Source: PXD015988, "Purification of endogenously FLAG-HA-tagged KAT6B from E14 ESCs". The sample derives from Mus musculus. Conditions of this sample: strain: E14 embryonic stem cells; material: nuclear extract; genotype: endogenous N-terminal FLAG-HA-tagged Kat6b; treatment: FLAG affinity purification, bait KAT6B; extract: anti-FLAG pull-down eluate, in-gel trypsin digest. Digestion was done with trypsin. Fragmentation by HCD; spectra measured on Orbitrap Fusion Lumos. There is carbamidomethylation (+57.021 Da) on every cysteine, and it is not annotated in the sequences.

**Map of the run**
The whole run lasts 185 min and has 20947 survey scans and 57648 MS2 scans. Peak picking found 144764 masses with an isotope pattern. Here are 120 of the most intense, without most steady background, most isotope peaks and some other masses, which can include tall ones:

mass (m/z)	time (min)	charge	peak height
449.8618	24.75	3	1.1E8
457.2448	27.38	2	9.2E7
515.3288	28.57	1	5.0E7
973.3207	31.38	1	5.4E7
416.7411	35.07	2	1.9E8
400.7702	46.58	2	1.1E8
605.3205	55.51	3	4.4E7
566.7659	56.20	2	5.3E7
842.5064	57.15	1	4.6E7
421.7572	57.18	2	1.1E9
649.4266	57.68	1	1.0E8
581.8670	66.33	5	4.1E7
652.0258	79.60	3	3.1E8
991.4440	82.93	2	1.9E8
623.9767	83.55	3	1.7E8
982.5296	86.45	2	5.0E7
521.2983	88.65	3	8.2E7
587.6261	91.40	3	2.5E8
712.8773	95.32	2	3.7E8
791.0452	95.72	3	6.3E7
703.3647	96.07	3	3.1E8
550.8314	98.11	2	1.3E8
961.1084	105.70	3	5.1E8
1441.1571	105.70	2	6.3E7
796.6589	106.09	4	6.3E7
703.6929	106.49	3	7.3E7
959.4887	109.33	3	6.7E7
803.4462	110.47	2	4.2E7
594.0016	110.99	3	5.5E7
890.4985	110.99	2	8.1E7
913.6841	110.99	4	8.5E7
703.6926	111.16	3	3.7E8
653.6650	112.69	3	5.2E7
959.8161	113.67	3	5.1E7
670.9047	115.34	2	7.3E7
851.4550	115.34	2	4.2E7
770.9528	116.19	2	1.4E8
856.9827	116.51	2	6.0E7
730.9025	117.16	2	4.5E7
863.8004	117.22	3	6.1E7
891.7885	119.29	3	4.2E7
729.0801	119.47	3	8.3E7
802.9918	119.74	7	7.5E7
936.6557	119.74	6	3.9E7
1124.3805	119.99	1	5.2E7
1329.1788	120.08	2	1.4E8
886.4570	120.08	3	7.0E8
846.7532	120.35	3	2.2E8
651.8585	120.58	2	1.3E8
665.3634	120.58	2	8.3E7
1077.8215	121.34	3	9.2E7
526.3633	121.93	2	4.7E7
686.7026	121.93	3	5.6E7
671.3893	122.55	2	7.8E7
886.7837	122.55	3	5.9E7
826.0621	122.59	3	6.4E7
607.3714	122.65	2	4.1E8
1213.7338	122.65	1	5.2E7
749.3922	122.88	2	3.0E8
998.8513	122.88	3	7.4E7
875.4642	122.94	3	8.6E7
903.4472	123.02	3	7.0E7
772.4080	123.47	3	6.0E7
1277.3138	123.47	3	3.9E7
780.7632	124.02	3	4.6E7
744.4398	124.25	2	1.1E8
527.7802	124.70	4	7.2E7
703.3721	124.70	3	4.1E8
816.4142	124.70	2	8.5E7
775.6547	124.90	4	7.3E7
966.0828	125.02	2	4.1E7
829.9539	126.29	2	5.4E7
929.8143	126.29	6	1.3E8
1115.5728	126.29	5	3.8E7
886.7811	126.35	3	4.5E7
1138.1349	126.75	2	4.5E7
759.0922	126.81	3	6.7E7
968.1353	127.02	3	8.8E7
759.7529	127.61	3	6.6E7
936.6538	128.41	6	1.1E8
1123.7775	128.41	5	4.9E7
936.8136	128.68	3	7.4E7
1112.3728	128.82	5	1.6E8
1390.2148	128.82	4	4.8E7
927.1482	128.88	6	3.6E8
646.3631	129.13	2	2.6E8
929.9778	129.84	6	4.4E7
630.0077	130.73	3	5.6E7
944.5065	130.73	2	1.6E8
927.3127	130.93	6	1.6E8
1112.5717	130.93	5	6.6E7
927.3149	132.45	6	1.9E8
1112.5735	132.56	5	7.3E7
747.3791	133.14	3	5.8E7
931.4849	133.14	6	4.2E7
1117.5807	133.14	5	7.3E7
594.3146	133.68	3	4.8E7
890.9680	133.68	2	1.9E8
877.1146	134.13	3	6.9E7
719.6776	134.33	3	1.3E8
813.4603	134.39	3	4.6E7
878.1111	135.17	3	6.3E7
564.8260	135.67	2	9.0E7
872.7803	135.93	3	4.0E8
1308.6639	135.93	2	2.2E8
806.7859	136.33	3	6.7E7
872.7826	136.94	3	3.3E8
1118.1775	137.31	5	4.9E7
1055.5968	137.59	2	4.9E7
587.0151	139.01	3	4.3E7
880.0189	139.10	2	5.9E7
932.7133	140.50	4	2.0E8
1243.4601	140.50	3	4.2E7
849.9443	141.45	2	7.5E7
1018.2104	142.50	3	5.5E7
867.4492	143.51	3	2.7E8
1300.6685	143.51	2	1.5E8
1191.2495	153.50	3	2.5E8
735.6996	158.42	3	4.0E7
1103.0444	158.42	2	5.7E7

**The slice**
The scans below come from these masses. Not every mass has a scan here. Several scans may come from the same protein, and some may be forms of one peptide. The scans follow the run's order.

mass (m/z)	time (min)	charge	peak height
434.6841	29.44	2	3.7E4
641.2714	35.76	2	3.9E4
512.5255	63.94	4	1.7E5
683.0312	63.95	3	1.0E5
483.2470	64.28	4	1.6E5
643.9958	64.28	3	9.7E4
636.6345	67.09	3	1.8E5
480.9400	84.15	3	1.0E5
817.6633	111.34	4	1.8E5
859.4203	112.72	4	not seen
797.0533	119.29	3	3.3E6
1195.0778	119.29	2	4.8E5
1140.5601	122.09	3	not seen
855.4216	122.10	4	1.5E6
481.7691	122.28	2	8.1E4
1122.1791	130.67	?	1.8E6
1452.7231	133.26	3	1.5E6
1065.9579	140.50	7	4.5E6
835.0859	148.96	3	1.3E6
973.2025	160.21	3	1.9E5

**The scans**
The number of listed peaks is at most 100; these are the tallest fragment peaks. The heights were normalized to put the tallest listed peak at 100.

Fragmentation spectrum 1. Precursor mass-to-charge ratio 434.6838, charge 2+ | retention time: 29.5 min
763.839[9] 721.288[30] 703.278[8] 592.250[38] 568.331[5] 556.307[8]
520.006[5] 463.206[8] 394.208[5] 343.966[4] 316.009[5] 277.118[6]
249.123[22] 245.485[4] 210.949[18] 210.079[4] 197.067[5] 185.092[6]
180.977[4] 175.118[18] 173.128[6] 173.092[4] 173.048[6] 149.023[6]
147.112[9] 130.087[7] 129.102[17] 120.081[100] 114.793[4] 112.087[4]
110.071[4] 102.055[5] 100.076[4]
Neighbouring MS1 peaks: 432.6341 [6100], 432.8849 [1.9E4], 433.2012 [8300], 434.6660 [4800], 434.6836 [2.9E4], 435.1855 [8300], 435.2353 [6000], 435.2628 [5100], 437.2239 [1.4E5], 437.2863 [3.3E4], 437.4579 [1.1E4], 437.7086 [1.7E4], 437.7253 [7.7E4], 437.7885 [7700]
Peptide: FEMGDNR, 75%
Protein: Cyclin-dependent kinase 11B (Cdk11b, P24788), if the peptide is right
Peak identities: 102.055 = immonium E | 112.087 = immonium R-NH3 | 120.081 = immonium F | 175.118 = y1 | 249.123 = a2 | 277.118 = b2 | 592.250 = y5 | 703.278 = y6-H2O | 721.288 = y6

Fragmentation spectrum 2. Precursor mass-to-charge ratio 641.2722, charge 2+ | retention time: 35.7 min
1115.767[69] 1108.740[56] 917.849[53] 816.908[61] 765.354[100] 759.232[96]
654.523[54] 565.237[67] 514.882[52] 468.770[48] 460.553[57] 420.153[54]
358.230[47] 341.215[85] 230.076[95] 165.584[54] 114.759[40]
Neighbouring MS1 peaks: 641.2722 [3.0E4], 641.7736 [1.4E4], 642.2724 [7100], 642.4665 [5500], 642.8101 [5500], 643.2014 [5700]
Peptide: NDGTETVCTER, 90%
Protein: General transcription factor 3C polypeptide 5 (Gtf3c5, Q8R2T8)
Peak identities: 230.076 = b2 | 565.237 = y4 | 765.354 = y6

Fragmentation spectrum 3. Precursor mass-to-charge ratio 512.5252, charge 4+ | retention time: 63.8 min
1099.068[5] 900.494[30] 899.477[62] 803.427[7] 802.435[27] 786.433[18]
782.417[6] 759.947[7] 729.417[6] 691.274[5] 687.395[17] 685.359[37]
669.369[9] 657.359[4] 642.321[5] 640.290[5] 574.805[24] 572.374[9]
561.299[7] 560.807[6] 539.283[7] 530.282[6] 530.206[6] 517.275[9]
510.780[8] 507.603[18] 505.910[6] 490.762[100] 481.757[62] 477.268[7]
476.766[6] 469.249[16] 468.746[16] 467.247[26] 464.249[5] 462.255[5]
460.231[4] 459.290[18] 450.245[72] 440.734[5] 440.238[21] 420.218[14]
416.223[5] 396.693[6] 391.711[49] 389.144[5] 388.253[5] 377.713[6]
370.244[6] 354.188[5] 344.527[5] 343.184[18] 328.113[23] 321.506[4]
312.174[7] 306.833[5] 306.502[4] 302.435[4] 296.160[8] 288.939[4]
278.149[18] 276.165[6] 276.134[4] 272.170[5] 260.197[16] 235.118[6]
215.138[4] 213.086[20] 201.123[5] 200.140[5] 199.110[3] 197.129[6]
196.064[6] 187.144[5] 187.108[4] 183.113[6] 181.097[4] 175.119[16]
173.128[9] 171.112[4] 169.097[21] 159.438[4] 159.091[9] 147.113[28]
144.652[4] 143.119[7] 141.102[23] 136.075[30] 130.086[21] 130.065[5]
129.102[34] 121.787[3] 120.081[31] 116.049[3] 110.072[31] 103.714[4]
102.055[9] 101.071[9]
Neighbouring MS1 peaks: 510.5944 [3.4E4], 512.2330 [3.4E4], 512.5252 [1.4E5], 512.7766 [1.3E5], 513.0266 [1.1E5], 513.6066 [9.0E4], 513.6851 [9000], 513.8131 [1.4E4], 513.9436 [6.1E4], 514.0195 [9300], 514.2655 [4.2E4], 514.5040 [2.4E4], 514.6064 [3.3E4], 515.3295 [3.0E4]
Peptide: KREEAAPPTPAPDDLAQLK, 99%
Protein: Protein LYRIC (Mtdh, Q80WJ7)
Peak identities: 101.071 = immonium Q | 102.055 = immonium E | 129.102 = y1-H2O | 130.086 = y1-NH3 | 141.102 = AP-CO internal | 147.113 = y1 | 169.097 = AP internal | 199.110 = b3-NH3 2+ | 213.086 = PD internal | 260.197 = y2 | 278.149 = PPT-H2O internal | 296.160 = PPT internal | 328.113 = PDD internal | 343.184 = b6 2+ | 370.244 = y3-H2O | 388.253 = y3 | 391.711 = b7 2+ | 440.238 = b8 2+ | 450.245 = y8 2+ | 459.290 = y4 | 464.249 = PPTPA internal | 476.766 = y9-H2O 2+ | 477.268 = y9-H2O 2+ isotope | 481.757 = b9-H2O 2+ | 490.762 = b9 2+ | 530.282 = b10-H2O 2+ | 539.283 = b10 2+ | 561.299 = PPTPAP internal | 572.374 = y5 | 574.805 = b11 2+ | 640.290 = PDDLAQ internal | 685.359 = b6 | 687.395 = y6 | 782.417 = b7 | 802.435 = y7 | 899.477 = y8

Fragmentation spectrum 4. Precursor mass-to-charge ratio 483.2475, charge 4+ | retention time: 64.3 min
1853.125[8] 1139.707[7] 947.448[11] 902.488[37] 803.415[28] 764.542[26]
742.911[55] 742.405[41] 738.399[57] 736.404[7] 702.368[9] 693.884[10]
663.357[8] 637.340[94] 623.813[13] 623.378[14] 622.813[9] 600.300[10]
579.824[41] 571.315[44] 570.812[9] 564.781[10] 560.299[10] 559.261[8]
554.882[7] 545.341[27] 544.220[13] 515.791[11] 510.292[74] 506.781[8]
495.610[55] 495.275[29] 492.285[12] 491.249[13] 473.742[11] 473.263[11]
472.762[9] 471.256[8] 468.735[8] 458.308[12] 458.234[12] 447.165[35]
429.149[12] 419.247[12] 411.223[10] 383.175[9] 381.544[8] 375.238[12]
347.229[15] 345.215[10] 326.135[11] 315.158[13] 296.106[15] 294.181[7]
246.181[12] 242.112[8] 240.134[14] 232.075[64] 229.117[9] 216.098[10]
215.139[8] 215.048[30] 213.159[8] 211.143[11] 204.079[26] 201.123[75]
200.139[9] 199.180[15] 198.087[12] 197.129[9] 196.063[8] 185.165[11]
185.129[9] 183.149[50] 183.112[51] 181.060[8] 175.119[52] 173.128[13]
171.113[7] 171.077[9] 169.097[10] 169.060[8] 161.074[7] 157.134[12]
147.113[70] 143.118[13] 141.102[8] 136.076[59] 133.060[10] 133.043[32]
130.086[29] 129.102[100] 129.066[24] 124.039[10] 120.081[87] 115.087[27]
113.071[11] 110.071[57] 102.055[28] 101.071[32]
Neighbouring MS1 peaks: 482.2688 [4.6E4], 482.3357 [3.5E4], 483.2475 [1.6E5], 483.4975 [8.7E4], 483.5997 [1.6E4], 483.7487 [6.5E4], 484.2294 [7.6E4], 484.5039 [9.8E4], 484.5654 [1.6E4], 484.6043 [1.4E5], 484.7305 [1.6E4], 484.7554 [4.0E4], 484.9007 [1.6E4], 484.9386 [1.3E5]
Peptide: ACTNPIDQKVEEELRK, 99%
Protein: General transcription factor 3C polypeptide 5 (Gtf3c5, Q8R2T8)
Peak identities: 101.071 = immonium Q | 102.055 = immonium E | 129.102 = y1-H2O | 130.086 = y1-NH3 | 133.043 = immonium C(cam) | 147.113 = y1 | 200.139 = y3-NH3 2+ | 204.079 = a2 | 232.075 = b2 | 429.149 = b4-H2O | 447.165 = b4 | 471.256 = DQKV internal | 495.275 = y12 3+ | 515.791 = y8 2+ | 544.220 = b5 | 545.341 = y4 | 570.812 = y9-H2O 2+ | 571.315 = y9-NH3 2+ | 579.824 = y9 2+ | 637.340 = y10 2+ | 693.884 = y11 2+ | 742.405 = y12 2+ | 742.911 = y12 2+ isotope | 803.415 = y6 | 902.488 = y7

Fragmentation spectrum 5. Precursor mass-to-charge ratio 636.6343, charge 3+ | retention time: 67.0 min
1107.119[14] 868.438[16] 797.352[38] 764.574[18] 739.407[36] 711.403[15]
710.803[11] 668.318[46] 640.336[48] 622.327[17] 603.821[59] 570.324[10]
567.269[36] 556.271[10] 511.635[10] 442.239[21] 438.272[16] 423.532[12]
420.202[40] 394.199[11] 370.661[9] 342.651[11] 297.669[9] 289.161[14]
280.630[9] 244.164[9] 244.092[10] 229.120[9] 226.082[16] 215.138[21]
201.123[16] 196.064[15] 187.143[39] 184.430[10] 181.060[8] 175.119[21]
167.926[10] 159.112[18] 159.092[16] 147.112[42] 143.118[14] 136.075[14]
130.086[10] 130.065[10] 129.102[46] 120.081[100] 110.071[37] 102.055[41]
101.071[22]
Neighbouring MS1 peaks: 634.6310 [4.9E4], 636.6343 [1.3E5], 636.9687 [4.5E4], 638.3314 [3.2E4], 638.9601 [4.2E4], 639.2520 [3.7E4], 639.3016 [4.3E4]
Peptide: ARVDPTVENEETFMNR, 99%
Protein: Mortality factor 4-like protein 1 (Morf4l1, P60762)
Peak identities: 102.055 = immonium E | 120.081 = immonium F | 175.119 = y1 | 201.123 = TV internal | 226.082 = EN-H2O internal | 244.092 = EN internal | 289.161 = y2 | 420.202 = y3 | 442.239 = b4 | 556.271 = b10 2+ | 567.269 = y4 | 622.327 = b6-H2O | 640.336 = b6 | 668.318 = y5 | 739.407 = b7 | 797.352 = y6

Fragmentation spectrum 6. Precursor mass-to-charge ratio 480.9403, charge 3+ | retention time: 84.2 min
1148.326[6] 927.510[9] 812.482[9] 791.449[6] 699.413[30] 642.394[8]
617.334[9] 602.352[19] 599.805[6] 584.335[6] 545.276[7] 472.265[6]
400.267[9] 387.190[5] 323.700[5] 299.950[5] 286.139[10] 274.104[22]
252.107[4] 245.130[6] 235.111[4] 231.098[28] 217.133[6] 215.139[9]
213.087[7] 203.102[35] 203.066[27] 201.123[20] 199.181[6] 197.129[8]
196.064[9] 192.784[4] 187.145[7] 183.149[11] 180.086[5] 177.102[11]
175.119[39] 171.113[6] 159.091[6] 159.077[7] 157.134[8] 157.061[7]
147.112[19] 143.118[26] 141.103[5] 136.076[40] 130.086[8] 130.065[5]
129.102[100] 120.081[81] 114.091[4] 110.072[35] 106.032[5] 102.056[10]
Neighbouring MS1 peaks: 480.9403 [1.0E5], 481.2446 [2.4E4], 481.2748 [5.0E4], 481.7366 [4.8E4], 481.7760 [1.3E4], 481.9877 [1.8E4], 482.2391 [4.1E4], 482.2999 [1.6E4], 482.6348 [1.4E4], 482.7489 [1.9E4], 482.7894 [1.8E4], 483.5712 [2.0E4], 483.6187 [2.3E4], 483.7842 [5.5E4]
Peptide: TELGLDLGLEPKR, 99%
Protein: Protein LYRIC (Mtdh, Q80WJ7)
Peak identities: 102.056 = immonium E | 175.119 = y1 | 203.102 = a2 | 213.087 = b2-H2O | 231.098 = b2 | 286.139 = GLD internal | 400.267 = y3 | 642.394 = y5 | 699.413 = y6

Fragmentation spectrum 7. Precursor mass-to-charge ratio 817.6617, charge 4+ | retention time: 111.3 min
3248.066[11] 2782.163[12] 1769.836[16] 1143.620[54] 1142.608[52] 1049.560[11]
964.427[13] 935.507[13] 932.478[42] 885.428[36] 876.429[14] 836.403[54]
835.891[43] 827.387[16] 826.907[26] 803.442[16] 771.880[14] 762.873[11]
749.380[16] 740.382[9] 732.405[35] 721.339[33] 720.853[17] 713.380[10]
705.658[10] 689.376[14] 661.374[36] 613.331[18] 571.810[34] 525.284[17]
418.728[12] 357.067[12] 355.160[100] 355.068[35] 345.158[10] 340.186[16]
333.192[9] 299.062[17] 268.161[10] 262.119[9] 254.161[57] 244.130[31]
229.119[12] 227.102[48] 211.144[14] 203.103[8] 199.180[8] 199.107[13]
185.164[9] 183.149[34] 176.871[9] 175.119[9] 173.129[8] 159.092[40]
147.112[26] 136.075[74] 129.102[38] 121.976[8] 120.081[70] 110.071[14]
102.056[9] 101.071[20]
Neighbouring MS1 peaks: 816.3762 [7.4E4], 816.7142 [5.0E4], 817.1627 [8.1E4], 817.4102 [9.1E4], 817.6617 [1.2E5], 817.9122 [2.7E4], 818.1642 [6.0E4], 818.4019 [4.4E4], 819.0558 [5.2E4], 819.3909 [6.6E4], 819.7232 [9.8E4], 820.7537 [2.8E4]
Peptide: RPHNAIFVNFEDTEVPEQPLEAAVQTWK with an M+2 precursor, 75% or RPHNAIFVNFEDTEVPEQ[+0.9840]PLEAAVQTWK with an M+1 precursor, 20%
The 1 Da shift has two readings: isotope or deamidation.
Protein: General transcription factor 3C polypeptide 5 (Gtf3c5, Q8R2T8)
Peak identities, taking the likeliest candidate: 101.071 = immonium Q | 102.056 = immonium E | 110.071 = immonium H | 120.081 = immonium F | 129.102 = y1-H2O | 147.112 = y1 | 159.092 = immonium W | 183.149 = PL-CO internal | 199.107 = PE-CO internal | 211.144 = PL internal | 227.102 = PE internal | 229.119 = EV internal | 244.130 = b4-H2O 2+ | 254.161 = b2 | 262.119 = NF internal | 333.192 = y2 | 340.186 = PLE internal | 355.160 = PEQ internal | 418.728 = b7 2+ | 525.284 = b9 2+ | 571.810 = y10 2+ | 661.374 = y5 | 689.376 = b6 | 720.853 = b12 2+ | 732.405 = y6 | 740.382 = y13-NH3 2+ | 762.873 = b13-NH3 2+ | 803.442 = y7 | 826.907 = b14-H2O 2+ | 827.387 = b14-NH3 2+ | 835.891 = b14 2+ | 876.429 = b15-H2O 2+ | 885.428 = b15 2+ | 932.478 = y8 | 935.507 = b8 | 1049.560 = b9 | 1142.608 = y10 | 1143.620 = y10 isotope | 1769.836 = b15

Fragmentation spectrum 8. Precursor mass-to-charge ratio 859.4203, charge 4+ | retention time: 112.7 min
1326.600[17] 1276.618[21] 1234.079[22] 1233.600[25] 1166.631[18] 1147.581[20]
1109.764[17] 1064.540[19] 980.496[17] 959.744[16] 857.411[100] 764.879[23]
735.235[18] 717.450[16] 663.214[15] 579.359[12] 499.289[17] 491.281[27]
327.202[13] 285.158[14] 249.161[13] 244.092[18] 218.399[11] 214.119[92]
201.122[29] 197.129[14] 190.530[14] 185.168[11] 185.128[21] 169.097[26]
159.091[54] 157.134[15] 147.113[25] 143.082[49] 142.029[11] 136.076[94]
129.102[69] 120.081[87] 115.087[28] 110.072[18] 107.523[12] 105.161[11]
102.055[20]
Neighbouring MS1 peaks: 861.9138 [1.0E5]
Peptide: AAALATVNAWAEQTGM[+15.9949]KEWLEGEDLSEELKK, 90%
Protein: Cytoskeleton-associated protein 5 (Ckap5, A2AGT5)
Peak identities: 102.055 = immonium E | 115.087 = a2 | 129.102 = y1-H2O | 143.082 = b2 | 147.113 = y1 | 159.091 = immonium W | 214.119 = b3 | 285.158 = VNA internal | 327.202 = b4 | 499.289 = b6 | 857.411 = b17-NH3 2+ | 1147.581 = y10 | 1233.600 = y21 2+ | 1276.618 = y11

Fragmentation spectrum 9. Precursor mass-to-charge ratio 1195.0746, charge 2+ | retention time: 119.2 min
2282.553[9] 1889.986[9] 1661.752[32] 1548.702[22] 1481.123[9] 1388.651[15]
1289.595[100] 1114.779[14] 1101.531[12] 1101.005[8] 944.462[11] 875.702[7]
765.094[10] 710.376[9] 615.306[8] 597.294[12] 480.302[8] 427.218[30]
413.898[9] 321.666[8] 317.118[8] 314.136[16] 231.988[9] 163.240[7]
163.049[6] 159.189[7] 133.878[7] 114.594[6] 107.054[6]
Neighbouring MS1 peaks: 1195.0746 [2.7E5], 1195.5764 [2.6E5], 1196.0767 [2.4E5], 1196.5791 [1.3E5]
Peptide: STPTDLILCVPHLYSCLEDR, 90%
Protein: a variant or close relative of Cytoskeleton-associated protein 5 (Ckap5, A2AGT5)
Peak identities: 427.218 = PTDL internal | 597.294 = b6-H2O | 615.306 = b6 | 710.376 = b7-H2O | 944.462 = y15 2+ | 1289.595 = y10 | 1388.651 = y11 | 1548.702 = y12 | 1661.752 = y13

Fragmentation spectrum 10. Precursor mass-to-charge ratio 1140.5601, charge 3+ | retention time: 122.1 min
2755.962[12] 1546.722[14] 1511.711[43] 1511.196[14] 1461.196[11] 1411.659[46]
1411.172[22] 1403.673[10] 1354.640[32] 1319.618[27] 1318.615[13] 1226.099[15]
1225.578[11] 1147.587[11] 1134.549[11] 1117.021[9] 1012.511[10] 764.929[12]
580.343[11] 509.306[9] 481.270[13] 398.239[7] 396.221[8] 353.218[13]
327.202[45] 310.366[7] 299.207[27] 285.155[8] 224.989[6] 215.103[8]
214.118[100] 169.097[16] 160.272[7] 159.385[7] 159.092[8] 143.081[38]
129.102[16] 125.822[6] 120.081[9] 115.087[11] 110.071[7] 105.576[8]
Peptide: AAALATVNAWAEQ[+0.9840]TGMKEWLEGEDLSEELKK, 45% or AAALATVN[+0.9840]AWAEQTGMKEWLEGEDLSEELKK, 20%
Positional isomers that this scan does not fully resolve.
Protein: Cytoskeleton-associated protein 5 (Ckap5, A2AGT5), if the peptide is right
Peak identities, taking the likeliest candidate: 115.087 = a2 | 129.102 = y1-H2O | 143.081 = b2 | 159.092 = immonium W | 214.118 = b3 | 285.155 = VNA internal | 299.207 = a4 | 327.202 = b4 | 398.239 = b5 | 481.270 = y8 2+ | 580.343 = b7-H2O | 1134.549 = precursor-H2O 3+ | 1147.587 = y10 | 1354.640 = y23 2+ | 1411.659 = y24 2+ | 1461.196 = y25 2+ | 1511.711 = y26 2+

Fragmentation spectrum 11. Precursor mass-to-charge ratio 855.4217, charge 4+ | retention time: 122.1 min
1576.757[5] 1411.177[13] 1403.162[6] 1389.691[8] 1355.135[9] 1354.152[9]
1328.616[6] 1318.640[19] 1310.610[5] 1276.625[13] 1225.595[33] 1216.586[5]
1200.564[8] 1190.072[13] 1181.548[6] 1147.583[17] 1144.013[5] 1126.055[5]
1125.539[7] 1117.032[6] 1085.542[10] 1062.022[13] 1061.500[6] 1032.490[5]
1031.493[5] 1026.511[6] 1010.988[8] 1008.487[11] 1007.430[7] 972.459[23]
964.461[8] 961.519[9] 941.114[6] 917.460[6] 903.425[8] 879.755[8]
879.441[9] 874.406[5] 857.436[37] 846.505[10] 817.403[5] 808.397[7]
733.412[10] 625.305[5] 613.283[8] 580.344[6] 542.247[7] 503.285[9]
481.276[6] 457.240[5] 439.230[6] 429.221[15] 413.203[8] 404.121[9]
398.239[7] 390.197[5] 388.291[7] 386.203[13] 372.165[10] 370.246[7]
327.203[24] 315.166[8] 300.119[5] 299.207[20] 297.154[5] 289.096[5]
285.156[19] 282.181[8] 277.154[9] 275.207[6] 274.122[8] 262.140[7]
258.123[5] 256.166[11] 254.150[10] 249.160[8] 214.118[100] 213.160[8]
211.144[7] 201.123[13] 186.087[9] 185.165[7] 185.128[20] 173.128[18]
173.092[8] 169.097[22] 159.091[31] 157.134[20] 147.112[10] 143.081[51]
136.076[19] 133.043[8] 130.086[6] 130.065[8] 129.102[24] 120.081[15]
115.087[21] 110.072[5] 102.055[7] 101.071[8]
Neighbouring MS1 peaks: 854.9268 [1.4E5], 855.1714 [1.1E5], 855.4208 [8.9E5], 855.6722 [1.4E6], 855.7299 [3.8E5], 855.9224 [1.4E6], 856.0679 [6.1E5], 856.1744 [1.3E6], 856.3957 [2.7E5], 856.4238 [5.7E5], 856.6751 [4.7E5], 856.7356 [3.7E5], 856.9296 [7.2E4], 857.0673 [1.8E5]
Relative to scan 8, the neutral mass is about 15.99 Da lighter. Shared peaks include scan 8's b2, b3, b4, y1, y10 and y11. Moved by the same mass, divided by the ion's charge: scan 8's y21 2+ to 1225.595.
Peptide: AAALATVNAWAEQTGMKEWLEGEDLSEELKK, 99%
Protein: Cytoskeleton-associated protein 5 (Ckap5, A2AGT5)
Peak identities: 101.071 = immonium Q | 102.055 = immonium E | 115.087 = a2 | 129.102 = y1-H2O | 130.086 = y1-NH3 | 143.081 = b2 | 147.112 = y1 | 157.134 = AL-CO internal | 159.091 = immonium W | 173.092 = AT internal | 173.128 = TV-CO internal | 185.128 = AL internal | 186.087 = NA internal | 201.123 = TV internal | 214.118 = b3 | 256.166 = AAL internal | 258.123 = AW internal | 275.207 = y2 | 285.156 = VNA internal | 297.154 = TVN-H2O internal | 299.207 = a4 | 315.166 = TVN internal | 327.203 = b4 | 370.246 = a5 | 372.165 = NAW internal | 386.203 = ATVN internal | 388.291 = y3 | 398.239 = b5 | 481.276 = b6-H2O | 580.344 = b7-H2O | 733.412 = y6 | 817.403 = y21 3+ | 941.114 = y24 3+ | 961.519 = y8 | 1010.988 = y17 2+ | 1031.493 = y27 3+ | 1117.032 = y19-NH3 2+ | 1125.539 = y19 2+ | 1147.583 = y10 | 1181.548 = y20-NH3 2+ | 1190.072 = y20 2+ | 1216.586 = y21-H2O 2+ | 1225.595 = y21 2+ | 1276.625 = y11 | 1318.640 = y22 2+ | 1354.152 = y23 2+ | 1389.691 = y12 | 1411.177 = y24 2+

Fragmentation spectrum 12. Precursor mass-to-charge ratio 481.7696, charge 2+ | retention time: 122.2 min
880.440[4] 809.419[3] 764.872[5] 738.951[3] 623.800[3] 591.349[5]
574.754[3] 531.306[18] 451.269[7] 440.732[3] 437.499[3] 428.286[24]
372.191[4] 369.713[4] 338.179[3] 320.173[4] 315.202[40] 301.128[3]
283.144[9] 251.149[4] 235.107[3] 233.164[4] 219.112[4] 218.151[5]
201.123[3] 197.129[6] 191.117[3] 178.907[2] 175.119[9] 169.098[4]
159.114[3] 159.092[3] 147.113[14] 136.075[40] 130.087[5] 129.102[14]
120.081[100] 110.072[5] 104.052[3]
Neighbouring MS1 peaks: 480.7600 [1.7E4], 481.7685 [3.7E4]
Peptide: [-17.0265]-QLFYLPAK, 99%
Protein: Mortality factor 4-like protein 1 (Morf4l1, P60762)
Peak identities: 120.081 = immonium F | 129.102 = y1-H2O | 130.087 = y1-NH3 | 136.075 = immonium Y | 147.113 = y1 | 169.098 = PA internal | 197.129 = a2 | 201.123 = y2-NH3 | 218.151 = y2 | 315.202 = y3 | 369.713 = y6 2+ | 372.191 = b3 | 428.286 = y4 | 591.349 = y5

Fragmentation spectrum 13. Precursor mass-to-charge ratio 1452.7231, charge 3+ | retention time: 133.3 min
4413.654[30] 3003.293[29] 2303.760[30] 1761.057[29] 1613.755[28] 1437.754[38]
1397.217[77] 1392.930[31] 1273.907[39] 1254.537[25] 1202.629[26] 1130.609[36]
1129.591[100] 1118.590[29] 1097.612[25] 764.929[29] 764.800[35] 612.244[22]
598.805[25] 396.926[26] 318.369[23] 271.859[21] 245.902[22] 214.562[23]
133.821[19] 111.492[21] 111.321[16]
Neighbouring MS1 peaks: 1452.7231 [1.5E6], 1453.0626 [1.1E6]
Peptide: unassigned

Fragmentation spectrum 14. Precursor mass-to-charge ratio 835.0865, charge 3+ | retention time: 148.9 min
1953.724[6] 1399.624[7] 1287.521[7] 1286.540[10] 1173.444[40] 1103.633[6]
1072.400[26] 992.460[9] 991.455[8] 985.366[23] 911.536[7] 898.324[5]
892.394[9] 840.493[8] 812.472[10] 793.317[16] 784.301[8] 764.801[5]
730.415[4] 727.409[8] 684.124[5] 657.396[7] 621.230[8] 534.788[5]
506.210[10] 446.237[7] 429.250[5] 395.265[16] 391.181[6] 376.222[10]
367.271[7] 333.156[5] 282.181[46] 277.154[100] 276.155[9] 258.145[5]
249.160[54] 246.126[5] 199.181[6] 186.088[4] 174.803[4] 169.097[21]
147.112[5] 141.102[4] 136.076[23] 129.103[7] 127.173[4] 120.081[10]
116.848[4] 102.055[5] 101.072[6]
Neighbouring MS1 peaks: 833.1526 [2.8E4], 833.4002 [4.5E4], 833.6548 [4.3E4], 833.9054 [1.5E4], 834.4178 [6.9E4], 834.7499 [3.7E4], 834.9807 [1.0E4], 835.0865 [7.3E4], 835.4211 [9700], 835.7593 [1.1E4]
Peptide: unassigned

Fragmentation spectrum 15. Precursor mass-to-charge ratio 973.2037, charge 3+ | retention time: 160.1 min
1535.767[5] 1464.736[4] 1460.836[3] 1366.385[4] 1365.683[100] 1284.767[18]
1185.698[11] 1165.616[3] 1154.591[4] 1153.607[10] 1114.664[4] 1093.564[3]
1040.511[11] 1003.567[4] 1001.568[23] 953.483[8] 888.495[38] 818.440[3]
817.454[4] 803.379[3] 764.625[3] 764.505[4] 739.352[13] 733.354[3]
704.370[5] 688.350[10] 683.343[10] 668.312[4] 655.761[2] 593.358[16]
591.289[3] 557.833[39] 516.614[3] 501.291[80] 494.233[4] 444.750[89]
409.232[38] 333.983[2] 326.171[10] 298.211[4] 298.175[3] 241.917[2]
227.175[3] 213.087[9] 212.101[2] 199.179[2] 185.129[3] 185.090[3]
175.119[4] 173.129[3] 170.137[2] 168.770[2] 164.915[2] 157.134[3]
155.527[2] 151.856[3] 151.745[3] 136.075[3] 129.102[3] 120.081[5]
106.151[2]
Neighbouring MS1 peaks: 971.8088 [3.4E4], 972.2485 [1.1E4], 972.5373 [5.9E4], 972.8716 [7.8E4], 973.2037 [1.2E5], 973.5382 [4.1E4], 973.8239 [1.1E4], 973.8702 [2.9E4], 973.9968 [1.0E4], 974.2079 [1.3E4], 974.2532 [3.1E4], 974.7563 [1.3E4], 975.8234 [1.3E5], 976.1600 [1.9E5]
Peptide: unassigned

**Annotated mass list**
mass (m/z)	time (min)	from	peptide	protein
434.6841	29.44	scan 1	FEMGDNR (uncertain)	Cdk11b, if the peptide is right
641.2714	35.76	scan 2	NDGTETVCTER	Gtf3c5
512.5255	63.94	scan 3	KREEAAPPTPAPDDLAQLK	Mtdh
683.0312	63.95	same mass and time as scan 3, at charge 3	KREEAAPPTPAPDDLAQLK	Mtdh
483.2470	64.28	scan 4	ACTNPIDQKVEEELRK	Gtf3c5
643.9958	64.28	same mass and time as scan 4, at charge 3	ACTNPIDQKVEEELRK	Gtf3c5
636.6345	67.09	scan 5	ARVDPTVENEETFMNR	Morf4l1
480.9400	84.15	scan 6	TELGLDLGLEPKR	Mtdh
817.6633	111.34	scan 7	RPHNAIFVNFEDTEVPEQPLEAAVQTWK with an M+2 precursor (uncertain)	Gtf3c5
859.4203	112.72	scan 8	AAALATVNAWAEQTGM[+15.9949]KEWLEGEDLSEELKK	Ckap5
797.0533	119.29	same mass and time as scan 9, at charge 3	STPTDLILCVPHLYSCLEDR	a variant or close relative of Ckap5
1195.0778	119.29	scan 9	STPTDLILCVPHLYSCLEDR	a variant or close relative of Ckap5
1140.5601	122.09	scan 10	AAALATVNAWAEQ[+0.9840]TGMKEWLEGEDLSEELKK (only a guess)	Ckap5, if the peptide is right
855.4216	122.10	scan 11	AAALATVNAWAEQTGMKEWLEGEDLSEELKK	Ckap5
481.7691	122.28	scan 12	[-17.0265]-QLFYLPAK	Morf4l1
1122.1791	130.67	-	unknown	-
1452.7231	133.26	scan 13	unknown	-
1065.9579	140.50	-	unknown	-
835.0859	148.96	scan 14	unknown	-
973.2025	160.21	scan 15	unknown	-

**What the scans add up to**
- Scans 2, 4 and 7: 3 peptides of General transcription factor 3C polypeptide 5 (Gtf3c5, Q8R2T8). These scans cover residues 212-239, 241-256 and 425-435 of its 520 residues.
- Scans 3 and 6: 2 peptides of Protein LYRIC (Mtdh, Q80WJ7). These scans cover residues 34-46 and 88-106 of its 579 residues.
- Scans 5 and 12: 2 peptides of Mortality factor 4-like protein 1 (Morf4l1, P60762). These scans cover residues 177-192 and 219-226 of its 362 residues.
- Scans 8, 9 and 11: 2 peptides of Cytoskeleton-associated protein 5 (Ckap5, A2AGT5) or of its close relatives. Scan 10 may belong here too.